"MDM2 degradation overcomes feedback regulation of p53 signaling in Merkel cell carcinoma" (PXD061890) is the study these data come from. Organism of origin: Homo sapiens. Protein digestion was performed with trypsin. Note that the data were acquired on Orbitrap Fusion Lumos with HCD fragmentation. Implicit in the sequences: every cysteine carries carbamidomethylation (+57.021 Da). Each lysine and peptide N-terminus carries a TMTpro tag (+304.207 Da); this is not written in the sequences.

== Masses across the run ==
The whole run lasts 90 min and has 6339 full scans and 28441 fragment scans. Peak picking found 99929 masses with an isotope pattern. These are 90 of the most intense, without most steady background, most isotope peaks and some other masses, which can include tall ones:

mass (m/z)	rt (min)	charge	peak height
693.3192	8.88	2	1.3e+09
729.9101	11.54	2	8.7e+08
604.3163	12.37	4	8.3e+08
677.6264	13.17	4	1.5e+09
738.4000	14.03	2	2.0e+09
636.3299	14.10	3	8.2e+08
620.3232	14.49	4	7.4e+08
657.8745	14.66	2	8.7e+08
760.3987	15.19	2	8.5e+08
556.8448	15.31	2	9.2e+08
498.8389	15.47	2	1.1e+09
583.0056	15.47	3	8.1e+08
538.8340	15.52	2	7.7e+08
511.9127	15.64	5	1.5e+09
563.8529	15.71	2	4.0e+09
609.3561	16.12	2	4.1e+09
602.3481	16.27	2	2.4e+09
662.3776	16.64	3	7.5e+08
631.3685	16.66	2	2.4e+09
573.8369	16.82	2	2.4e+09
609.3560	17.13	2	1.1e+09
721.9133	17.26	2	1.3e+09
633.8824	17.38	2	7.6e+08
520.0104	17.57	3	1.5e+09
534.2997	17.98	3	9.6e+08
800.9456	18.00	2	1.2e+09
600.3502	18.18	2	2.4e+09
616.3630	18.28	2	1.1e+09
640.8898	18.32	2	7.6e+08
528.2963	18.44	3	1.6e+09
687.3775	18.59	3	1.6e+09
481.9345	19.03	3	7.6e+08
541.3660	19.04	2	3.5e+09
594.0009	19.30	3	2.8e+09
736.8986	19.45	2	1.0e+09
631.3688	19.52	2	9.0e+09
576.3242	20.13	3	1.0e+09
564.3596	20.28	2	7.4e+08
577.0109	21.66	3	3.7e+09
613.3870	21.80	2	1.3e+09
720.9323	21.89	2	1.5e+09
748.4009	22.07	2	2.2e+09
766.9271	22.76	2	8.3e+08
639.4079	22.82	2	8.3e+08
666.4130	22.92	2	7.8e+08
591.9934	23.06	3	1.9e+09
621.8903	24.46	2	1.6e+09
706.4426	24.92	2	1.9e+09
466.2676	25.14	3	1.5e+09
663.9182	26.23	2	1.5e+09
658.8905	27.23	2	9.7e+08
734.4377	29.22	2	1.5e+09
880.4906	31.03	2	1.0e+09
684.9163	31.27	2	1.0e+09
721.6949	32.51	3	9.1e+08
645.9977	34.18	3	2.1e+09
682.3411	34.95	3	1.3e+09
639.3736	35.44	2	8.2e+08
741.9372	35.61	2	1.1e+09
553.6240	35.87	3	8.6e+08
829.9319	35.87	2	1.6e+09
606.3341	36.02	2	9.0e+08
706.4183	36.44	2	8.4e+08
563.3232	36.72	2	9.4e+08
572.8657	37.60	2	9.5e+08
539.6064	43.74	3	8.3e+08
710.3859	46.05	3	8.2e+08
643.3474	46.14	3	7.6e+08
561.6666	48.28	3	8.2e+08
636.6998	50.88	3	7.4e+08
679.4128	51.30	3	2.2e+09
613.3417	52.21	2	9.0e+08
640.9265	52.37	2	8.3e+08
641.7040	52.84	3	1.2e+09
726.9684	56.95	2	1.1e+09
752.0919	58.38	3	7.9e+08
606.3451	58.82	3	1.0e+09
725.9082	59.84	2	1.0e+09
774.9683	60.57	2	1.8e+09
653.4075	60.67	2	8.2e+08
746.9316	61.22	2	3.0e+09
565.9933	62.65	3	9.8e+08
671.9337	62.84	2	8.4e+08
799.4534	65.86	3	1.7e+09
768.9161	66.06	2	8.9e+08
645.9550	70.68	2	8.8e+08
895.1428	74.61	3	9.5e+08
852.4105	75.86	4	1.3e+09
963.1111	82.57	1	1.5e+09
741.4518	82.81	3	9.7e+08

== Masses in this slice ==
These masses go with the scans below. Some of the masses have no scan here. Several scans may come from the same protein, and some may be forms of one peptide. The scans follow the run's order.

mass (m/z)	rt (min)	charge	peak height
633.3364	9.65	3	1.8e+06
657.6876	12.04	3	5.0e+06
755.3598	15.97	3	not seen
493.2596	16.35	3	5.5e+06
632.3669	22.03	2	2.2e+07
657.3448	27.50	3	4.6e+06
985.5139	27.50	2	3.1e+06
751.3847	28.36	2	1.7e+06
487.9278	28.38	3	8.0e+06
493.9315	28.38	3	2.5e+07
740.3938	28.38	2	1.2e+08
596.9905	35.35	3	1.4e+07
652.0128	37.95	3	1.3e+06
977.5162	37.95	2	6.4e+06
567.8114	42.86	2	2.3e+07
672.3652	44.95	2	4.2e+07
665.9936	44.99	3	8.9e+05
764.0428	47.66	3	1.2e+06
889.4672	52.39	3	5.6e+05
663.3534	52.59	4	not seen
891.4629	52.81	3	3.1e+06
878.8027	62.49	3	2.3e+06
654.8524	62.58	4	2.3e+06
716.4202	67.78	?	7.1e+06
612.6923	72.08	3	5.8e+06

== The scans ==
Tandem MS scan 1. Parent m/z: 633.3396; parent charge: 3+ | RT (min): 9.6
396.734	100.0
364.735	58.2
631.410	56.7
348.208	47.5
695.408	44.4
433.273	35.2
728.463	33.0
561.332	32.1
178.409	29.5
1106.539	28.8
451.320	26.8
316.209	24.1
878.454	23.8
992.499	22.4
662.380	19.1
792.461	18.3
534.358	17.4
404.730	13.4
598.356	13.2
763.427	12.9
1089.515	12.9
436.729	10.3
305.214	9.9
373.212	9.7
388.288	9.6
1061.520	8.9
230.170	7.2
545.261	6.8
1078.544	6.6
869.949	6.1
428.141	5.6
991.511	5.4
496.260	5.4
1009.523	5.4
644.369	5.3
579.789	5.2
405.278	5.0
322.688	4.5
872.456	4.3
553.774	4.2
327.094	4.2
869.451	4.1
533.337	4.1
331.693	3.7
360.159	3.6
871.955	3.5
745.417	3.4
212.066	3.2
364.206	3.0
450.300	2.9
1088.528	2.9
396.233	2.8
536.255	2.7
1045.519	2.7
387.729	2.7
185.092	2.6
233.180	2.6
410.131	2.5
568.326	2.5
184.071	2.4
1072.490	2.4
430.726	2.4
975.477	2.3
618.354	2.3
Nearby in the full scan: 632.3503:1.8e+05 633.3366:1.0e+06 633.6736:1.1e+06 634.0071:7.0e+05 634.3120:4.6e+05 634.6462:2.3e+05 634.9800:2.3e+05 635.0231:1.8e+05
Interpretation: QQTTDNNPPM(ox)K (99%)
Source protein: E3 ubiquitin-protein transferase RMND5A (RMND5A, Q9H871)
Labelled peaks:
- whole tag, 305.214
- y3-CH4SO++, 316.209
- y3++, 348.208
- y4-CH4SO++, 364.735
- y4++, 396.734
- a1+, 405.278
- b1+, 433.273
- y1+, 451.320
- a2+, 533.337
- y2-CH4SO+, 534.358
- b2+, 561.332
- y2+, 598.356
- y3-CH4SO+, 631.410
- b3-H2O+, 644.369
- b3+, 662.380
- y3+, 695.408
- y4-CH4SO+, 728.463
- b4-H2O+, 745.417
- b4+, 763.427
- y4+, 792.461
- b5+, 878.454
- b6-NH3+, 975.477
- b6+, 992.499
- a7+, 1078.544
- b7-H2O+, 1088.528
- b7-NH3+, 1089.515
- b7+, 1106.539

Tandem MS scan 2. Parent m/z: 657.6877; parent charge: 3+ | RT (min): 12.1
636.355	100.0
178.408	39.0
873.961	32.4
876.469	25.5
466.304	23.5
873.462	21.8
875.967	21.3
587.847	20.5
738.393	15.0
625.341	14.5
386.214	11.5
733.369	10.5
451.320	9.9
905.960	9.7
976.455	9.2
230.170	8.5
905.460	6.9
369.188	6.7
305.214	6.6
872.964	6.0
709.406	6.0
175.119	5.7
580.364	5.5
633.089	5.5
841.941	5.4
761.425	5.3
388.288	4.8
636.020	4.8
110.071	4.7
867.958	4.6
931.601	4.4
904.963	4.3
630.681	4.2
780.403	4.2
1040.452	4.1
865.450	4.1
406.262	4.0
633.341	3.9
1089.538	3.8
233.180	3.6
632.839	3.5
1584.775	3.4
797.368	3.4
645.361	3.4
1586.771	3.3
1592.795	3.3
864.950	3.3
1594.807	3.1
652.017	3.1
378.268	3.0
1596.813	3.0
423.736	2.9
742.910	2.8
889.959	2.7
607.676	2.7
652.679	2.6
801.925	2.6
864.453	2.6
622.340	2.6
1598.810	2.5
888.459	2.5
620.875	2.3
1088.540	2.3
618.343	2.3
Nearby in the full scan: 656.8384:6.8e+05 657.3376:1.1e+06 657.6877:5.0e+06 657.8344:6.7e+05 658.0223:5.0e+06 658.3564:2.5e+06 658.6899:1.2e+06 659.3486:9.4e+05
Interpretation: TM(ox)EDQDLKPNR (99%)
Source protein: General transcription factor IIH subunit 2-like protein (GTF2H2C, Q6P1K8) (or a close relative)
Labelled peaks:
- y1+, 175.119
- whole tag, 305.214
- y3-NH3+, 369.188
- a1+, 378.268
- y3+, 386.214
- b1+, 406.262
- y5++, 466.304
- y7++, 587.847
- b3-CH4SO+, 618.343
- y8-H2O++, 636.355
- y8++, 645.361
- prec-NH3+++, 652.017
- b4-CH4SO+, 733.369
- b4+, 797.368
- b10-H2O++, 889.959
- y5+, 931.601
- b6-CH4SO+, 976.455
- b6+, 1040.452
- b7-CH4SO+, 1089.538

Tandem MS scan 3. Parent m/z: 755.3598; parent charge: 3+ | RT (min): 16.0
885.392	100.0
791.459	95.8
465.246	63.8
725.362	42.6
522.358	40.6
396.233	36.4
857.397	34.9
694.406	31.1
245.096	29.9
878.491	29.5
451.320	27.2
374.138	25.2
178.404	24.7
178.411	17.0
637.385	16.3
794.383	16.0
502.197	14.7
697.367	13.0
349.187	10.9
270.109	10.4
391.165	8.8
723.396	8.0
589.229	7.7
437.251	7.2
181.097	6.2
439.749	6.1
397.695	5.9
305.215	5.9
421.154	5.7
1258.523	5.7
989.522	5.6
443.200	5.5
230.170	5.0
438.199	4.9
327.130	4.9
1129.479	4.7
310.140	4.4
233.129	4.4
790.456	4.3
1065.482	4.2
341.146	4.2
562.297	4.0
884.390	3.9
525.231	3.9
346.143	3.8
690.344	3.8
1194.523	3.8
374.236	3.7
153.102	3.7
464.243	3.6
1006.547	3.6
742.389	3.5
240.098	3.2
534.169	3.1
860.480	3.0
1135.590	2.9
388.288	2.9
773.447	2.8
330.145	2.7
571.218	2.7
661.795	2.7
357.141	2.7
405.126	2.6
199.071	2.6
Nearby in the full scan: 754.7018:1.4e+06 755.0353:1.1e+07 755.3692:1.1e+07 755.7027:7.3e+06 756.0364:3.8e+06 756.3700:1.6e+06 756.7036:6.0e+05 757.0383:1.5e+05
Interpretation: CPYCPM(ox)EQSPGDAK (99%)
Source protein: E3 ubiquitin-protein transferase RMND5A (RMND5A, Q9H871)
Labelled peaks:
- internal PM(ox), 245.096
- internal PGD, 270.109
- whole tag, 305.215
- internal PGDA, 341.146
- internal SPGD, 357.141
- internal PM(ox)E, 374.138
- y5++, 396.233
- internal CPM(ox), 405.126
- internal PYC, 421.154
- a1+, 437.251
- y6++, 439.749
- y1+, 451.320
- b1+, 465.246
- internal PM(ox)EQ, 502.197
- y2+, 522.358
- internal CPM(ox)E, 534.169
- b2+, 562.297
- internal PM(ox)EQS, 589.229
- y3+, 637.385
- y10++, 690.344
- y4+, 694.406
- a3+, 697.367
- b3+, 725.362
- y5-H2O+, 773.447
- y5+, 791.459
- a4+, 857.397
- y6-H2O+, 860.480
- y6+, 878.491
- b4+, 885.392
- y7-NH3+, 989.522
- y7+, 1006.547
- b6-CH4SO+, 1065.482
- b6+, 1129.479
- y8+, 1135.590
- b7-CH4SO+, 1194.523
- b7+, 1258.523

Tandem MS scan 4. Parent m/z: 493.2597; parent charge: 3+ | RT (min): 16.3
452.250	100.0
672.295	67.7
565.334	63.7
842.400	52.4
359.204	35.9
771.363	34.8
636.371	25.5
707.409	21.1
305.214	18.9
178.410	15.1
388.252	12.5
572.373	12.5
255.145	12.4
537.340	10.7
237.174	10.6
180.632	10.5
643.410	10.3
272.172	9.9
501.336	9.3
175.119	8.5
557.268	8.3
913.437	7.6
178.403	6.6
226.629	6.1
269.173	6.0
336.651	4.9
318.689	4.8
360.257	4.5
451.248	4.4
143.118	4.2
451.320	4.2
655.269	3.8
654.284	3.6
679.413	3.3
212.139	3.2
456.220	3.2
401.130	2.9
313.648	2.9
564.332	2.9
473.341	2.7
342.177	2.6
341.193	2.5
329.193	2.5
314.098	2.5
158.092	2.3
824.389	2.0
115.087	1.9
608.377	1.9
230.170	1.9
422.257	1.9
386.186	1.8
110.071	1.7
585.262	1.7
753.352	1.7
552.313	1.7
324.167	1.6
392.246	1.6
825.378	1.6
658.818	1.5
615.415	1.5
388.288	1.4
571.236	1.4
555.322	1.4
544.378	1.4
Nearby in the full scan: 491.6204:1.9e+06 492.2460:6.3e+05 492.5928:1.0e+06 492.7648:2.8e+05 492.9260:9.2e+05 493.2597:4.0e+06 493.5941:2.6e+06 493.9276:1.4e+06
Interpretation: M(ox)IAAVDTD(-h2o)SPR (55%); else M(ox)IAAVDT(-h2o)DSPR (30%)
Same sequence; the site is what is uncertain.
Source protein: Apoptosis regulator BAX (BAX, Q07812)
Labelled peaks for the leading candidate:
- y1-NH3+, 158.092
- y1+, 175.119
- y2-NH3+, 255.145
- y2+, 272.172
- whole tag, 305.214
- internal DTD(-h2o), 314.098
- y6++, 336.651
- y3-H2O+, 341.193
- y3-NH3+, 342.177
- y3+, 359.204
- y7++, 386.186
- internal DTD(-h2o)S, 401.130
- b1+, 452.250
- y4+, 456.220
- b2-CH4SO+, 501.336
- a2+, 537.340
- y5+, 557.268
- b2+, 565.334
- b3-CH4SO+, 572.373
- a3+, 608.377
- b3+, 636.371
- b4-CH4SO+, 643.410
- y6-H2O+, 654.284
- y6-NH3+, 655.269
- y6+, 672.295
- a4+, 679.413
- b4+, 707.409
- y7-H2O+, 753.352
- y7+, 771.363
- y8-H2O+, 824.389
- y8-NH3+, 825.378
- y8+, 842.400
- y9+, 913.437

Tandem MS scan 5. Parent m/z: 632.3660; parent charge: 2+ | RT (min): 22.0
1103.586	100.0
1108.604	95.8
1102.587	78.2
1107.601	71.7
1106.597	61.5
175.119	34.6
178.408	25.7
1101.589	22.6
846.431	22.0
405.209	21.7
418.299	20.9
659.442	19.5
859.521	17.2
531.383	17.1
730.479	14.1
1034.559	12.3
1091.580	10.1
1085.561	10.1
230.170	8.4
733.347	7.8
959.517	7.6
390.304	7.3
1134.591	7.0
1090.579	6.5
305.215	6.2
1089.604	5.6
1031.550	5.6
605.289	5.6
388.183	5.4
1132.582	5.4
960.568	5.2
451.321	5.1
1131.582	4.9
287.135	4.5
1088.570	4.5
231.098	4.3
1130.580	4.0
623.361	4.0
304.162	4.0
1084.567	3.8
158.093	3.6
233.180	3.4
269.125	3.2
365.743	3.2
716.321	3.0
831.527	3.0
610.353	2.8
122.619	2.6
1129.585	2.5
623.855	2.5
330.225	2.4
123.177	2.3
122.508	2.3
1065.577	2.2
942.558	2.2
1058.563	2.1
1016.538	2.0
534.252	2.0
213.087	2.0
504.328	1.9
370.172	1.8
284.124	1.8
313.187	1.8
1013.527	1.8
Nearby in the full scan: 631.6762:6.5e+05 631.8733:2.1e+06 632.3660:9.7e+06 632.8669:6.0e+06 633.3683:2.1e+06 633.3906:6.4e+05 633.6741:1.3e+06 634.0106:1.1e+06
Interpretation: LLQAETER (99%)
Source protein: Disks large-associated protein 4 (DLGAP4, Q9Y2H0)
Labelled peaks:
- y1-NH3+, 158.093
- y1+, 175.119
- y2-NH3+, 287.135
- y2+, 304.162
- whole tag, 305.215
- internal LQA, 313.187
- y3-NH3+, 388.183
- a1+, 390.304
- y3+, 405.209
- b1+, 418.299
- b2+, 531.383
- y4+, 534.252
- y5+, 605.289
- prec-H2O++, 623.361
- prec-NH3++, 623.855
- b3+, 659.442
- y6-NH3+, 716.321
- b4+, 730.479
- y6+, 733.347
- a5+, 831.527
- y7+, 846.431
- b5+, 859.521
- b6-H2O+, 942.558
- b6+, 960.568
- b7+, 1089.604

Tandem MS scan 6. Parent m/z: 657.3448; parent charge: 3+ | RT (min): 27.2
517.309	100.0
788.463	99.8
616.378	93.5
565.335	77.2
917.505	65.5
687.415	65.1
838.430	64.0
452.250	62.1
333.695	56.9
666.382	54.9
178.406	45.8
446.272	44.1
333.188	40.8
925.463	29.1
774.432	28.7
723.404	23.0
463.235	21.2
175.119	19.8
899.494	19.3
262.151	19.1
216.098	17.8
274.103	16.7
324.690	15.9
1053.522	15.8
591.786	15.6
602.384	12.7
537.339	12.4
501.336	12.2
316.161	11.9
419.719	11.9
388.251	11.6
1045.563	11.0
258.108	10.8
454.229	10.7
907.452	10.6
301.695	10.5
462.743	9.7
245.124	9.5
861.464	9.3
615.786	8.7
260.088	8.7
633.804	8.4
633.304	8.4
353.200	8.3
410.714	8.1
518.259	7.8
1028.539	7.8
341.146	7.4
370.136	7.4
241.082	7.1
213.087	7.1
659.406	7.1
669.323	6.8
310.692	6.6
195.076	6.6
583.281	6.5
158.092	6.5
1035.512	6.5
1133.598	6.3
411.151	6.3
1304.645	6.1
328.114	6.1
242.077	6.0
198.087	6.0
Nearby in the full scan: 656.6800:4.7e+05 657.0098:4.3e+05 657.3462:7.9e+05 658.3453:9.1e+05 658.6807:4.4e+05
Interpretation: M(ox)ITGDSQETAVAIASR (99%)
Source protein: Calcium-transporting ATPase type 2C member 1 (ATP2C1, P98194)
Labelled peaks:
- y1-NH3+, 158.092
- y1+, 175.119
- internal SQ-H2O, 198.087
- internal SQ, 216.098
- internal GDS-H2O, 242.077
- y2-NH3+, 245.124
- internal QE, 258.108
- internal GDS, 260.088
- y2+, 262.151
- internal TGD, 274.103
- y3-NH3+, 316.161
- y3+, 333.188
- y4+, 446.272
- b1+, 452.250
- b2-CH4SO+, 501.336
- y5+, 517.309
- a2+, 537.339
- b2+, 565.335
- b3-CH4SO+, 602.384
- y6+, 616.378
- b4-CH4SO+, 659.406
- b3+, 666.382
- y7+, 687.415
- b4+, 723.404
- b5-CH4SO+, 774.432
- y8+, 788.463
- b5+, 838.430
- b6-CH4SO+, 861.464
- y9-H2O+, 899.494
- b6-H2O+, 907.452
- y9+, 917.505
- b6+, 925.463
- y10-NH3+, 1028.539
- b7-H2O+, 1035.512
- y10+, 1045.563
- b7+, 1053.522
- y13+, 1304.645

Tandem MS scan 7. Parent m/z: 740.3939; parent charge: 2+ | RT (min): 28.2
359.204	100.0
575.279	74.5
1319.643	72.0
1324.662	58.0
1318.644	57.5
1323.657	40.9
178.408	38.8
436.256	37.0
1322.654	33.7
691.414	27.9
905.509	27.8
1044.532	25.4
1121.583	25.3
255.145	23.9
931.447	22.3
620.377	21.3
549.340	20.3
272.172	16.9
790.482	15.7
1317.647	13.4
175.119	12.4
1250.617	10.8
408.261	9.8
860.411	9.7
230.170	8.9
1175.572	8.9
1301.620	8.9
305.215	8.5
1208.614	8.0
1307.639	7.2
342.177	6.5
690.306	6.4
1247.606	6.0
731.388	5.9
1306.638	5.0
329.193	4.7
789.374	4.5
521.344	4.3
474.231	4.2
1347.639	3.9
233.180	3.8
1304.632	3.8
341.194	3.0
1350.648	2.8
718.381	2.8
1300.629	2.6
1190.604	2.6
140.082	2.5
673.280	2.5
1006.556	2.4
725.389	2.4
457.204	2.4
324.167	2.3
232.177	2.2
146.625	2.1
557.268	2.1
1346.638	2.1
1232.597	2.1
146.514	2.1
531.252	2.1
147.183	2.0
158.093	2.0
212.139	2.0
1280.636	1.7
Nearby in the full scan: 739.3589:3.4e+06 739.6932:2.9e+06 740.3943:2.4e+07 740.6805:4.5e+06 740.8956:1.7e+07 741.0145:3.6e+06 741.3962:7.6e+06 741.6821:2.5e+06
Interpretation: MIAAVDTDSPR (99%)
Source protein: Apoptosis regulator BAX (BAX, Q07812)
Labelled peaks:
- y1-NH3+, 158.093
- y1+, 175.119
- y2-NH3+, 255.145
- y2+, 272.172
- whole tag, 305.215
- y3-H2O+, 341.194
- y3-NH3+, 342.177
- y3+, 359.204
- a1+, 408.261
- b1+, 436.256
- y4-NH3+, 457.204
- y4+, 474.231
- a2+, 521.344
- b2+, 549.340
- y5-H2O+, 557.268
- y5+, 575.279
- b3+, 620.377
- y6-NH3+, 673.280
- y6+, 690.306
- b4+, 691.414
- prec-H2O++, 731.388
- y7+, 789.374
- b5+, 790.482
- y8+, 860.411
- b6+, 905.509
- y9+, 931.447
- b7+, 1006.556
- y10+, 1044.532
- b8+, 1121.583
- b9-H2O+, 1190.604
- b9+, 1208.614

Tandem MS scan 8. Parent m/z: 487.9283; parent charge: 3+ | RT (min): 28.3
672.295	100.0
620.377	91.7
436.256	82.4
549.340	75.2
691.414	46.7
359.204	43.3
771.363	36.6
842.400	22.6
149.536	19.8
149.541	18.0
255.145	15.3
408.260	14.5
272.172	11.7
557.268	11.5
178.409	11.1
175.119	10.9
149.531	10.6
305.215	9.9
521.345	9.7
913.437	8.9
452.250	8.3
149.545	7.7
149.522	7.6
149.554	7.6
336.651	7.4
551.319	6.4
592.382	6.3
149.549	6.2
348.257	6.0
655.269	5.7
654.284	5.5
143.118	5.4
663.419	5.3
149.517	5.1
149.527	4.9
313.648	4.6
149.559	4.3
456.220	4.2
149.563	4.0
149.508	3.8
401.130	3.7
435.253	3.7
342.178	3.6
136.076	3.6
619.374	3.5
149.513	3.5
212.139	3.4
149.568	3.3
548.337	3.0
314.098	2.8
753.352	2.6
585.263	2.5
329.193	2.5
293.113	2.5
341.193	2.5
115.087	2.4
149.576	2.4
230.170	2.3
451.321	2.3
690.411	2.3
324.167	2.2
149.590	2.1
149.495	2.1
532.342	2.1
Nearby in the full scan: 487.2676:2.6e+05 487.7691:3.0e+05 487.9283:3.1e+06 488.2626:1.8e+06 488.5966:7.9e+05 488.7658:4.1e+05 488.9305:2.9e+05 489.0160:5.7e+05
Against scan 7, the neutral mass is about 18.01 Da lighter. The peaks in common include scan 7's b1+, b2+, b3+, b4+, y1+, y2+ and y3+. Moved by the same mass: scan 7's y4+ to 456.220, y5+ to 557.268, y6+ to 672.295, y7+ to 771.363, y8+ to 842.400.
Interpretation: MIAAVDTD(-h2o)SPR (65%); else MIAAVDT(-h2o)DSPR (20%)
Same sequence; the site is what is uncertain.
Source protein: Apoptosis regulator BAX (BAX, Q07812)
Labelled peaks for the leading candidate:
- y1+, 175.119
- y2-NH3+, 255.145
- y2+, 272.172
- whole tag, 305.215
- internal DTD(-h2o), 314.098
- y6++, 336.651
- y3-H2O+, 341.193
- y3-NH3+, 342.178
- y3+, 359.204
- internal DTD(-h2o)S, 401.130
- a1+, 408.260
- b1+, 436.256
- y4+, 456.220
- a2+, 521.345
- b2+, 549.340
- y5+, 557.268
- a3+, 592.382
- b3+, 620.377
- y6-H2O+, 654.284
- y6-NH3+, 655.269
- a4+, 663.419
- y6+, 672.295
- b4+, 691.414
- y7-H2O+, 753.352
- y7+, 771.363
- y8+, 842.400
- y9+, 913.437

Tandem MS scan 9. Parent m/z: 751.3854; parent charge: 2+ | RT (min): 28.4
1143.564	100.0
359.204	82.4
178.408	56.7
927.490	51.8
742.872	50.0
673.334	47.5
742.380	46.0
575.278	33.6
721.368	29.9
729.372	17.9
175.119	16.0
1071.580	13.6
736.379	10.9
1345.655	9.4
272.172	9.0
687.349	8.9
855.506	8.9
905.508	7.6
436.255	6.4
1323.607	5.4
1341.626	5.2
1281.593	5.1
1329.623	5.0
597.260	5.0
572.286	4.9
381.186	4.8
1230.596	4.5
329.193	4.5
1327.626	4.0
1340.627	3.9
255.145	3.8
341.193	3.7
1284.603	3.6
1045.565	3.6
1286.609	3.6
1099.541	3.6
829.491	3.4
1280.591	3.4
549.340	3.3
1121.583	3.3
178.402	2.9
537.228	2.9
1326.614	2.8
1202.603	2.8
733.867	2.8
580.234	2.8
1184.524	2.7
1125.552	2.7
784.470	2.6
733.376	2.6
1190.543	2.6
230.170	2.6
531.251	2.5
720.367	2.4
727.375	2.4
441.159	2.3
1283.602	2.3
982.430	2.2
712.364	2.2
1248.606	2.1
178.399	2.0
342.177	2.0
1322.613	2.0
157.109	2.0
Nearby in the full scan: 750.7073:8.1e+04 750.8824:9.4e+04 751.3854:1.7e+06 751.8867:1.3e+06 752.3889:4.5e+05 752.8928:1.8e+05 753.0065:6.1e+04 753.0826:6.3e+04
Compared with scan 7, this peptide measures about 21.98 Da heavier. Shared peaks include that scan's b1+, b2+, y1+, y2+, y3+ and y5+. Shifted by that mass: scan 7's b6+ to 927.490, b8+ to 1143.564, b9+ to 1230.596.
Interpretation: MIAAVDTDSPR with a sodium ion in place of a proton (+21.982 Da); the site is not settled (90%)
Source protein: Apoptosis regulator BAX (BAX, Q07812)
Labelled peaks:
- y1-H2O+, 157.109
- y1+, 175.119
- y2-NH3+, 255.145
- y2+, 272.172
- y3-H2O+, 341.193
- y3-NH3+, 342.177
- y3+, 359.204
- b1+, 436.255
- b2+, 549.340
- y5+, 575.278
- prec-H2O++, 742.380
- prec-NH3++, 742.872
- b6+, 927.490
- b8-H2O+, 1125.552
- b8+, 1143.564
- a9+, 1202.603
- b9+, 1230.596

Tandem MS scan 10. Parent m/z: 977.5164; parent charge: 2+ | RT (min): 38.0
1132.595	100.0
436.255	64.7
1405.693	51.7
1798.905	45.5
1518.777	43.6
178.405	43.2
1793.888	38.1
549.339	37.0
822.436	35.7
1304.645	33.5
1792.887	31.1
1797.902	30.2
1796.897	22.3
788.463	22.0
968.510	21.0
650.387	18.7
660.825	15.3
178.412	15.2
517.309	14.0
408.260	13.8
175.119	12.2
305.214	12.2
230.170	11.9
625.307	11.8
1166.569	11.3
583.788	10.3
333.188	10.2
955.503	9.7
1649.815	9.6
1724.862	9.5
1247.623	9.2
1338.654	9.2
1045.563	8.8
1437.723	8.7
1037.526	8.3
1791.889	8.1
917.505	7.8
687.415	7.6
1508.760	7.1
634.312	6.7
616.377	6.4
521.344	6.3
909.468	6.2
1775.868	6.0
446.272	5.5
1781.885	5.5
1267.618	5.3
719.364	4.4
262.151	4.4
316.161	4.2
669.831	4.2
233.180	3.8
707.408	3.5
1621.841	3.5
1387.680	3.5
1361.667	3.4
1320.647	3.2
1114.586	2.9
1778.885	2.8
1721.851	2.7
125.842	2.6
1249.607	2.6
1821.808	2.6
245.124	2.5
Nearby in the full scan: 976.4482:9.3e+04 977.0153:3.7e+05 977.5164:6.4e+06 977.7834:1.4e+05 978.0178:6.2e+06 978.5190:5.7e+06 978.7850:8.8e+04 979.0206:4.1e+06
Against scan 6, the neutral mass is about 15.99 Da lighter. Recurring here: that scan's y4+, y5+, y6+, y7+, y8+, y9+, y10+ and y13+. Moved by the same mass: scan 6's b1+ to 436.255, b2+ to 549.339, b3+ to 650.387, b4+ to 707.408, b5+ to 822.436.
Interpretation: MITGDSQETAVAIASR (99%)
Source protein: Calcium-transporting ATPase type 2C member 1 (ATP2C1, P98194)
Labelled peaks:
- y1+, 175.119
- y2-NH3+, 245.124
- y2+, 262.151
- whole tag, 305.214
- y3-NH3+, 316.161
- y3+, 333.188
- a1+, 408.260
- b1+, 436.255
- y4+, 446.272
- y5+, 517.309
- a2+, 521.344
- b2+, 549.339
- y6+, 616.377
- b3+, 650.387
- y7+, 687.415
- b4+, 707.408
- y8+, 788.463
- b5+, 822.436
- b6+, 909.468
- y9+, 917.505
- prec-H2O++, 968.510
- b7+, 1037.526
- y10+, 1045.563
- y11-H2O+, 1114.586
- y11+, 1132.595
- b8+, 1166.569
- y12+, 1247.623
- b9-H2O+, 1249.607
- b9+, 1267.618
- y13+, 1304.645
- b10-H2O+, 1320.647
- b10+, 1338.654
- y14-H2O+, 1387.680
- y14+, 1405.693
- b11+, 1437.723
- b12+, 1508.760
- y15+, 1518.777
- b13+, 1621.841

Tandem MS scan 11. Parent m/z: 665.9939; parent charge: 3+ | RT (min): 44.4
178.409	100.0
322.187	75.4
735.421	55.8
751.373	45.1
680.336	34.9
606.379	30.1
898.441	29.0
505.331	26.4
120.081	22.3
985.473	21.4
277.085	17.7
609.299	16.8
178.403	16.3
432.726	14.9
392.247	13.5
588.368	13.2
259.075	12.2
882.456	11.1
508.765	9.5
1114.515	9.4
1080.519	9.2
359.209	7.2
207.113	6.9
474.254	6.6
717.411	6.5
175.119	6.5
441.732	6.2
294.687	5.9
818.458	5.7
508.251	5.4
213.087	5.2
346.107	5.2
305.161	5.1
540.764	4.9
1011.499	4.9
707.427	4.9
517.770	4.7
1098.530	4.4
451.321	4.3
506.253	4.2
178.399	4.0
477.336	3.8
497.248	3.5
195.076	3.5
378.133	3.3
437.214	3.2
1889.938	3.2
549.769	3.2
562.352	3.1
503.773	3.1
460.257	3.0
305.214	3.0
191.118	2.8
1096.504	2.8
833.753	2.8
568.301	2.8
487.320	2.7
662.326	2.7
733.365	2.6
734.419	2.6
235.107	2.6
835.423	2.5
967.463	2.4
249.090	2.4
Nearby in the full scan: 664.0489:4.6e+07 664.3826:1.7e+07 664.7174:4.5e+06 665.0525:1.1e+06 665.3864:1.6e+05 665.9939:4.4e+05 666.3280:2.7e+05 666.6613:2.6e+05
Interpretation: SITEM(ox)ESFAATADFR (99%)
Source protein: Ras-related protein Ral-A (RALA, P11233)
Labelled peaks:
- imm(F), 120.081
- y1+, 175.119
- internal SF-CO, 207.113
- internal SF, 235.107
- internal EM(ox)-CO, 249.090
- internal EM(ox)-H2O, 259.075
- internal EM(ox), 277.085
- y2-NH3+, 305.161
- whole tag, 305.214
- y2+, 322.187
- internal TEM(ox), 378.133
- b1+, 392.247
- y3+, 437.214
- a2+, 477.336
- b2-H2O+, 487.320
- b2+, 505.331
- y4+, 508.251
- b3-H2O+, 588.368
- b3+, 606.379
- y5+, 609.299
- y6-H2O+, 662.326
- y6+, 680.336
- a4+, 707.427
- b4-H2O+, 717.411
- y7-H2O+, 733.365
- b4+, 735.421
- y7+, 751.373
- b5-CH4SO+, 818.458
- b5+, 882.456
- y8+, 898.441
- y9-H2O+, 967.463
- y9+, 985.473
- b6+, 1011.499
- b7-H2O+, 1080.519
- y10-H2O+, 1096.504
- b7+, 1098.530
- y10+, 1114.515

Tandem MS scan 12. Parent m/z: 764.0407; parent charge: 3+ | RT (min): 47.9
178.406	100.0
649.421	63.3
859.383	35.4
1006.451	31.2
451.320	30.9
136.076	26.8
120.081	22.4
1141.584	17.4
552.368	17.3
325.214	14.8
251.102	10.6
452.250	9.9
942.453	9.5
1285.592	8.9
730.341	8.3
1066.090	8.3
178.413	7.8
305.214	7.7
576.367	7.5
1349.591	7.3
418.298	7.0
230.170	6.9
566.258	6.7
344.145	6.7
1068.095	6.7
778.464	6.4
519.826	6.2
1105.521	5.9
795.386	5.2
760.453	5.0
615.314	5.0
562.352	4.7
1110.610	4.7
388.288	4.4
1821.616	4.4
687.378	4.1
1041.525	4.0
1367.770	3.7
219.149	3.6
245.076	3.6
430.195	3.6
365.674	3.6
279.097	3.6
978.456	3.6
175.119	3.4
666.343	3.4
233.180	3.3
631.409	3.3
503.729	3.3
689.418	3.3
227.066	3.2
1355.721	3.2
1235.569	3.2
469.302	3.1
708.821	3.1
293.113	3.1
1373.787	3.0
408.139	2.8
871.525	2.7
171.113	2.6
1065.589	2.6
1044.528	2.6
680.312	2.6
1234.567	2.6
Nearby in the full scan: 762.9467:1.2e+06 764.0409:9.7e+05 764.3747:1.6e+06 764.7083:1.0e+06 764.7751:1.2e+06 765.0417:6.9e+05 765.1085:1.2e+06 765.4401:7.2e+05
Interpretation: M(ox)YDEFVEDYEPTK (99%)
Source protein: Ras-related protein Ral-A (RALA, P11233) (or a close relative)
Labelled peaks:
- imm(F), 120.081
- imm(Y), 136.076
- internal DE-H2O, 227.066
- internal DE, 245.076
- internal YD-CO, 251.102
- internal YD, 279.097
- internal YE, 293.113
- whole tag, 305.214
- y3++, 325.214
- internal VED, 344.145
- internal YDE, 408.139
- y1+, 451.320
- b1+, 452.250
- y2+, 552.368
- b2+, 615.314
- y3-H2O+, 631.409
- y3+, 649.421
- b3-CH4SO+, 666.343
- b3+, 730.341
- y4-H2O+, 760.453
- y4+, 778.464
- b4-CH4SO+, 795.386
- b4+, 859.383
- b5-CH4SO+, 942.453
- a5+, 978.456
- b5+, 1006.451
- b6-CH4SO+, 1041.525
- b6+, 1105.521
- b7+, 1234.567
- b7+ iso1, 1235.569
- b8-CH4SO+, 1285.592
- b8+, 1349.591

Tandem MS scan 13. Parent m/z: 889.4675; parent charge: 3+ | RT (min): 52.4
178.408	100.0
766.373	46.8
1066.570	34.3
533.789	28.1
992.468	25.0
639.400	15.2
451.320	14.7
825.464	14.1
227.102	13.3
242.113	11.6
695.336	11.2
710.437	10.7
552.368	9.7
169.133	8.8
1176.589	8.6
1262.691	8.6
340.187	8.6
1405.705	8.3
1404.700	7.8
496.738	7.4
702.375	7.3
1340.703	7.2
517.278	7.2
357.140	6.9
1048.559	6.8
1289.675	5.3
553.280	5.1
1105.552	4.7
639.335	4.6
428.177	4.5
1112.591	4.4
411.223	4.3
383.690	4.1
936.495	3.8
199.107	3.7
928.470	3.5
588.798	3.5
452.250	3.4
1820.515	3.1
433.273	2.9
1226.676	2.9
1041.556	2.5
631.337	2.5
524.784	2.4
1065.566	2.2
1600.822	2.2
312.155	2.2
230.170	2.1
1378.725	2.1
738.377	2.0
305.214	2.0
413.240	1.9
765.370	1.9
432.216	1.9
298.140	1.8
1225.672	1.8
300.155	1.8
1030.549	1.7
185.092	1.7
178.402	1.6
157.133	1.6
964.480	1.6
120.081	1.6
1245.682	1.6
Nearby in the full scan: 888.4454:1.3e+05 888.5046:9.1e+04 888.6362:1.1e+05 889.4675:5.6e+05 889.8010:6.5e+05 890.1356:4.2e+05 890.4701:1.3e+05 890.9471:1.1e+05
Interpretation: M(ox)GGEAPELALDPVP(ox)QDASTK (75%)
Source protein: Apoptosis regulator BAX (BAX, Q07812), if the peptide is right
Labelled peaks:
- internal PE-CO, 199.107
- internal PE, 227.102
- internal P(ox)Q, 242.113
- internal EAP, 298.140
- internal ALD, 300.155
- whole tag, 305.214
- internal DPV, 312.155
- internal PEL, 340.187
- internal P(ox)QD, 357.140
- internal APEL, 411.223
- y5++, 413.240
- internal P(ox)QDA, 428.177
- y1+, 451.320
- b1+, 452.250
- y7-H2O++, 524.784
- y7++, 533.789
- y2+, 552.368
- b4-CH4SO+, 631.337
- internal PELALD, 639.335
- y3+, 639.400
- b4+, 695.336
- b5-CH4SO+, 702.375
- y4+, 710.437
- a5+, 738.377
- b5+, 766.373
- y5+, 825.464
- b7-CH4SO+, 928.470
- y6-NH3+, 936.495
- a7+, 964.480
- b7+, 992.468
- b8-CH4SO+, 1041.556
- y7-H2O+, 1048.559
- y7+, 1066.570
- b8+, 1105.552
- b9-CH4SO+, 1112.591
- b9+, 1176.589
- b10-CH4SO+, 1225.672
- y9+, 1262.691
- b10+, 1289.675
- b11-CH4SO+, 1340.703
- b11+, 1404.700
- b11+ iso1, 1405.705
- b13+, 1600.822

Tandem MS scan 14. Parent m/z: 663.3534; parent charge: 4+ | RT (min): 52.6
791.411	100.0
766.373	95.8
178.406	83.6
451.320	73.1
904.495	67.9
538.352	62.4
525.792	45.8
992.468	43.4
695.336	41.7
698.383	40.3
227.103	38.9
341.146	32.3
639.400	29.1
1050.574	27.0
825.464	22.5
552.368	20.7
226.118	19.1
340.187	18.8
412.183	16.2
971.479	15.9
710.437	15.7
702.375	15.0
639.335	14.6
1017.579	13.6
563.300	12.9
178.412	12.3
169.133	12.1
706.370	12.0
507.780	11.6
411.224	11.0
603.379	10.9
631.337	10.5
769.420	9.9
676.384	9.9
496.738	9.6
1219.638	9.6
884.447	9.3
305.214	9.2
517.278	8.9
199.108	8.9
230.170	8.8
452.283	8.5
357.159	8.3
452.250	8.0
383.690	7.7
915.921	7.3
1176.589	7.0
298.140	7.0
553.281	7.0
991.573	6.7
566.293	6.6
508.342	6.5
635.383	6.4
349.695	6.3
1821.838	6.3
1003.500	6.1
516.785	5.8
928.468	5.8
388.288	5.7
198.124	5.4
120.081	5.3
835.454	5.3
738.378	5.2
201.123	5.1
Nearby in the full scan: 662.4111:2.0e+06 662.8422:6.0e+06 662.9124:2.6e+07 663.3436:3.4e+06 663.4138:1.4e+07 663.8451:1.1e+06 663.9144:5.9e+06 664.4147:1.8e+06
Interpretation: M(ox)GGEAPELALDPVPQDASTK (99%)
Source protein: Apoptosis regulator BAX (BAX, Q07812)
Labelled peaks:
- internal EAP, 298.140
- whole tag, 305.214
- internal PEL, 340.187
- internal PQD, 341.146
- internal APEL, 411.224
- internal PQDA, 412.183
- y1+, 451.320
- b1+, 452.250
- y7-H2O++, 516.785
- y7-NH3++, 517.278
- y7++, 525.792
- y2+, 552.368
- b3+, 566.293
- b4-CH4SO+, 631.337
- internal PELALD, 639.335
- y3+, 639.400
- b4+, 695.336
- b5-CH4SO+, 702.375
- y4+, 710.437
- a5+, 738.378
- b5+, 766.373
- y5+, 825.464
- b7-CH4SO+, 928.468
- b7+, 992.468
- y7+, 1050.574
- b9+, 1176.589

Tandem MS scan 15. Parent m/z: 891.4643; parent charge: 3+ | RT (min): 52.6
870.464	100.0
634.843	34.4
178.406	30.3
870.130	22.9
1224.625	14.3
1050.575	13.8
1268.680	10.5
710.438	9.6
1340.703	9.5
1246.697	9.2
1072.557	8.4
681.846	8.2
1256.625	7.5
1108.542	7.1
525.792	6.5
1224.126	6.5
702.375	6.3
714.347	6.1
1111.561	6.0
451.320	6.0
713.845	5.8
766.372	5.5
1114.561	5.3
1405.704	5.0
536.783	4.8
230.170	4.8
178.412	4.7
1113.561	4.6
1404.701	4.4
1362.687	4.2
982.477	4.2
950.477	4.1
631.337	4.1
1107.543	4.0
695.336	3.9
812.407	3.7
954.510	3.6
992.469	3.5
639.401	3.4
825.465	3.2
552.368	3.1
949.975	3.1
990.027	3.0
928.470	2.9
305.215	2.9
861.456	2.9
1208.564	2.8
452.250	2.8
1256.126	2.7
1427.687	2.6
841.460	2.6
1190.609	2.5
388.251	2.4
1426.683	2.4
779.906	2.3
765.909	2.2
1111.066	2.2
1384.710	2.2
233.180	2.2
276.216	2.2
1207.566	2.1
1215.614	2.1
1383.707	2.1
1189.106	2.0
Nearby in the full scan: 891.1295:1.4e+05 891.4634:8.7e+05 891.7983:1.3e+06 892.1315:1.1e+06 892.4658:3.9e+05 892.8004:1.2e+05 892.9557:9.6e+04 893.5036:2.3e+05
Compared with scan 14, this peptide measures about 21.99 Da heavier. Recurring here: scan 14's b7+, y1+, y2+, y3+, y4+, y5+, y7+ and y7++.
Interpretation: M(ox)GGEAPELALDPVPQDASTK + a sodium ion in place of a proton (+21.982 Da) (site open) (90%)
Source protein: Apoptosis regulator BAX (BAX, Q07812)
Labelled peaks:
- whole tag, 305.215
- y1+, 451.320
- b1+, 452.250
- y7++, 525.792
- y2+, 552.368
- b4-CH4SO+, 631.337
- y3+, 639.401
- b4+, 695.336
- b5-CH4SO+, 702.375
- y4+, 710.438
- b5+, 766.372
- y5+, 825.465
- prec-CH4SO+++, 870.130
- b7-CH4SO+, 928.470
- b7+, 992.469
- y7+, 1050.575
- y19++, 1111.066
- y9+, 1246.697
- b11-CH4SO+, 1362.687
- y10+, 1383.707
- y10+ iso1, 1384.710
- b11+, 1426.683
- b11+ iso1, 1427.687

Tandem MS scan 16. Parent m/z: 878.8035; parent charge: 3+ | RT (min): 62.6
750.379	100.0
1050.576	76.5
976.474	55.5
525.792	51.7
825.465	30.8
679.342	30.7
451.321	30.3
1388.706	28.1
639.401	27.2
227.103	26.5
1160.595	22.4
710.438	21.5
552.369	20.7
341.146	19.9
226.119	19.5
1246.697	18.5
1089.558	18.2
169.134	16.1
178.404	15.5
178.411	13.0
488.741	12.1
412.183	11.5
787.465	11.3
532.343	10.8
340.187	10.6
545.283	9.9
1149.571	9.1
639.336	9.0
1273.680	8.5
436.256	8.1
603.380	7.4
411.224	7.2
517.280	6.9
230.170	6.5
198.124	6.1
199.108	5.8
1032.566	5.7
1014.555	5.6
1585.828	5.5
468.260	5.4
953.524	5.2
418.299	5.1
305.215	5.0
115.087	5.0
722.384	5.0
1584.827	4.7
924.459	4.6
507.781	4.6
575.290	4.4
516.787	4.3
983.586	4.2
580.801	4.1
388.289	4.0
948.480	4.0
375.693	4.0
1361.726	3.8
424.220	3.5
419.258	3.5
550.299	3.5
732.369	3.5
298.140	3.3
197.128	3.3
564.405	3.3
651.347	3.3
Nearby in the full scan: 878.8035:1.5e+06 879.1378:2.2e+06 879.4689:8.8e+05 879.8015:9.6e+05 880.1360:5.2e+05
Compared with scan 14, the neutral mass is about 16.00 Da lighter. The peaks in common include that scan's y1+, y2+, y3+, y4+, y5+, y7+ and y7++. Shifted by that mass: scan 14's b1+ to 436.256, b3+ to 550.299, b4+ to 679.342, b5+ to 750.379, b7+ to 976.474.
Interpretation: MGGEAPELALDPVPQDASTK (99%)
Source protein: Apoptosis regulator BAX (BAX, Q07812)
Labelled peaks:
- internal PV-CO, 169.134
- internal PV, 197.128
- internal PQ-CO, 198.124
- internal PE-CO, 199.108
- internal PQ, 226.119
- internal PE, 227.103
- internal EAP, 298.140
- whole tag, 305.215
- internal PEL, 340.187
- internal PQD, 341.146
- internal APEL, 411.224
- internal PQDA, 412.183
- b1+, 436.256
- y1+, 451.321
- y6-H2O++, 468.260
- y7-H2O++, 516.787
- y7-NH3++, 517.280
- y7++, 525.792
- b3+, 550.299
- y2+, 552.369
- internal PELALD, 639.336
- y3+, 639.401
- a4+, 651.347
- b4+, 679.342
- y4+, 710.438
- a5+, 722.384
- b5-H2O+, 732.369
- b5+, 750.379
- y5+, 825.465
- a7+, 948.480
- y6+, 953.524
- b7+, 976.474
- y7-H2O+, 1032.566
- y7+, 1050.576
- b8+, 1089.558
- b9+, 1160.595
- y9+, 1246.697
- b10+, 1273.680
- y10+, 1361.726
- b11+, 1388.706
- b13+, 1584.827
- b13+ iso1, 1585.828

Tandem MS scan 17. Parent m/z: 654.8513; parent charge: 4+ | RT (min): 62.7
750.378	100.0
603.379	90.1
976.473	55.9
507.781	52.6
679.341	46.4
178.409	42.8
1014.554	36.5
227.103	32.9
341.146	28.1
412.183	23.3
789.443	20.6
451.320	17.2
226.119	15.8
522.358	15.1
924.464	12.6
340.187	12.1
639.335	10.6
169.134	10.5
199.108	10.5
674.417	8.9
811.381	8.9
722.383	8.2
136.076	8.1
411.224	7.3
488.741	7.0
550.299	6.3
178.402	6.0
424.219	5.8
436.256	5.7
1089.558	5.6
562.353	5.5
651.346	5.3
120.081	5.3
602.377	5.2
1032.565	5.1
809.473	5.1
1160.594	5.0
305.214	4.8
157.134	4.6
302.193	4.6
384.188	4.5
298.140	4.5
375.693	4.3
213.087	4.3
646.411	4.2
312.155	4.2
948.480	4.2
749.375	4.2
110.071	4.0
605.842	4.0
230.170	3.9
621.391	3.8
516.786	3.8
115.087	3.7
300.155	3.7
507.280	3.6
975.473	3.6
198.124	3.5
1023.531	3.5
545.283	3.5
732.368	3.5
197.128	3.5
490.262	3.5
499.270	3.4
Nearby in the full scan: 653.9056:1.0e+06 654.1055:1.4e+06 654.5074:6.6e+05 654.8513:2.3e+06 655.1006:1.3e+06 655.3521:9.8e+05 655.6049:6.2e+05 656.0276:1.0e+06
Compared with scan 16, this peptide measures about 18.01 Da lighter. Recurring here: that scan's b1+, b3+, b4+, b5+, b7+, b8+, b9+ and y1+. Moved by the same mass, divided by the ion's charge: that scan's y3+ to 621.391, y7+ to 1032.565, y7++ to 516.786.
Interpretation: MGGEAPELALDPVPQDAST(-h2o)K (50%); else MGGEAPELALDPVPQDAS(-h2o)TK (35%)
Same sequence; the site is what is uncertain.
Source protein: Apoptosis regulator BAX (BAX, Q07812)
Labelled peaks for the leading candidate:
- internal PV-CO, 169.134
- internal PV, 197.128
- internal PQ-CO, 198.124
- internal PE-CO, 199.108
- internal DP, 213.087
- internal PQ, 226.119
- internal PE, 227.103
- internal EAP, 298.140
- internal ALD, 300.155
- y3-H2O++, 302.193
- whole tag, 305.214
- internal DPV, 312.155
- internal PEL, 340.187
- internal PQD, 341.146
- internal APEL, 411.224
- internal PQDA, 412.183
- b1+, 436.256
- y1+, 451.320
- y7-H2O++, 507.781
- y7++, 516.786
- b3+, 550.299
- y3-H2O+, 603.379
- y9-H2O++, 605.842
- y3+, 621.391
- internal PELALD, 639.335
- a4+, 651.346
- y4-H2O+, 674.417
- b4+, 679.341
- a5+, 722.383
- b5-H2O+, 732.368
- b5+, 750.378
- y5-H2O+, 789.443
- a7+, 948.480
- b7+, 976.473
- y7-H2O+, 1014.554
- y7+, 1032.565
- b8+, 1089.558
- b9+, 1160.594

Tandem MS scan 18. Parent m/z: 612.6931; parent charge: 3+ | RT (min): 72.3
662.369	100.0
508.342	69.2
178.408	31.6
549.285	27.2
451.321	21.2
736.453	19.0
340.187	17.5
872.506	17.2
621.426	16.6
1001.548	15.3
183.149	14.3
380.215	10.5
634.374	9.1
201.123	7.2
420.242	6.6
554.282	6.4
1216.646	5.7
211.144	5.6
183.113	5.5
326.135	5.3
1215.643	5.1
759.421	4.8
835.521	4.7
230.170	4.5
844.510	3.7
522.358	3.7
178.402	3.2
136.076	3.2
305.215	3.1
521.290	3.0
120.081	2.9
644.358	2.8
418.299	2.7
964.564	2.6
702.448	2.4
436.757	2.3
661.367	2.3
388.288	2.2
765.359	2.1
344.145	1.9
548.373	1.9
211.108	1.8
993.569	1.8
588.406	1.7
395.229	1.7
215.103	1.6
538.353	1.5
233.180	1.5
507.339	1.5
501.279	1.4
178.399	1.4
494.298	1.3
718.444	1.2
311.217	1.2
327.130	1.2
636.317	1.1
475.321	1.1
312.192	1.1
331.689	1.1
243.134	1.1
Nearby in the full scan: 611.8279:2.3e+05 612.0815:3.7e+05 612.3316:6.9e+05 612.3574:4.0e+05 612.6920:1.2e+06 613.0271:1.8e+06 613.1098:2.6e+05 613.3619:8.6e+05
Interpretation: DELPIEVDLGK (99%)
Source protein: E3 ubiquitin-protein transferase RMND5A (RMND5A, Q9H871)
Labelled peaks:
- internal LP-CO, 183.149
- internal LP, 211.144
- internal VD, 215.103
- internal EL, 243.134
- whole tag, 305.215
- y3++, 311.217
- internal EVD-H2O, 326.135
- internal ELP, 340.187
- internal EVD, 344.145
- b1+, 420.242
- y1+, 451.321
- y2+, 508.342
- a2+, 521.290
- b2+, 549.285
- internal PIEVD, 554.282
- y3+, 621.426
- a3+, 634.374
- b3-H2O+, 644.358
- b3+, 662.369
- y4-H2O+, 718.444
- y4+, 736.453
- b4+, 759.421
- y5+, 835.521
- a5+, 844.510
- b5+, 872.506
- y6+, 964.564
- b6+, 1001.548
- b8+, 1215.643
- b8+ iso1, 1216.646

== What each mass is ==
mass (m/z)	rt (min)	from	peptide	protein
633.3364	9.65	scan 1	QQTTDNNPPM(ox)K	RMND5A
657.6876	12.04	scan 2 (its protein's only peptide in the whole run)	TM(ox)EDQDLKPNR	GTF2H2C (or a close relative) (rests on one peptide)
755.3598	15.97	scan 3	CPYCPM(ox)EQSPGDAK	RMND5A
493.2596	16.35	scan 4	M(ox)IAAVDTD(-h2o)SPR (site uncertain)	BAX
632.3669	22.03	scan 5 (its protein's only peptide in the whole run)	LLQAETER	DLGAP4 (rests on one peptide)
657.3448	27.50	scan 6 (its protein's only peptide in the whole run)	M(ox)ITGDSQETAVAIASR	ATP2C1 (rests on one peptide)
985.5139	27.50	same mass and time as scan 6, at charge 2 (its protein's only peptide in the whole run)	M(ox)ITGDSQETAVAIASR	ATP2C1 (rests on one peptide)
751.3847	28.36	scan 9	MIAAVDTDSPR, carrying a sodium ion in place of a proton (+21.982 Da) at an undetermined site	BAX
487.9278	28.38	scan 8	MIAAVDTD(-h2o)SPR (site uncertain)	BAX
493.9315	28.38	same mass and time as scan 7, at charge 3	MIAAVDTDSPR	BAX
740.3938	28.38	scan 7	MIAAVDTDSPR	BAX
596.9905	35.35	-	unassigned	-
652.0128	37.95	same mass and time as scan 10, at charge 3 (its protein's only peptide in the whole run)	MITGDSQETAVAIASR	ATP2C1 (rests on one peptide)
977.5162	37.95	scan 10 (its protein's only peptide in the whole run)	MITGDSQETAVAIASR	ATP2C1 (rests on one peptide)
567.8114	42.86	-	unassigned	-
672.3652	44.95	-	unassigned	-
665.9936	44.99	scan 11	SITEM(ox)ESFAATADFR	RALA
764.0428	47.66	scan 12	M(ox)YDEFVEDYEPTK	RALA (or a close relative)
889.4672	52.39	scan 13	M(ox)GGEAPELALDPVP(ox)QDASTK (uncertain)	BAX, if the peptide is right
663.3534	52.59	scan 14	M(ox)GGEAPELALDPVPQDASTK	BAX
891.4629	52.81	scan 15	M(ox)GGEAPELALDPVPQDASTK + a sodium ion in place of a proton (+21.982 Da) (site open)	BAX
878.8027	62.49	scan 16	MGGEAPELALDPVPQDASTK	BAX
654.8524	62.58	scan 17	MGGEAPELALDPVPQDAST(-h2o)K (site uncertain)	BAX
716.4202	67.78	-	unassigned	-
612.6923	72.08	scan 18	DELPIEVDLGK	RMND5A

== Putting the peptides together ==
- Scans 1, 3 and 18: 3 peptides of E3 ubiquitin-protein transferase RMND5A (RMND5A, Q9H871). These scans cover residues 316-326, 341-351 and 374-387 of its 391 residues.
- Scans 4, 7, 8, 9, 14, 15, 16 and 17: 2 peptides of Apoptosis regulator BAX (BAX, Q07812). These scans cover residues 38-57 and 79-89 of its 192 residues. Scan 13 may belong here too.
- Scans 11 and 12: 2 peptides of Ras-related protein Ral-A (RALA, P11233). These scans cover residues 35-47 and 94-108 of its 206 residues. 1 of the peptides could also come from a close relative.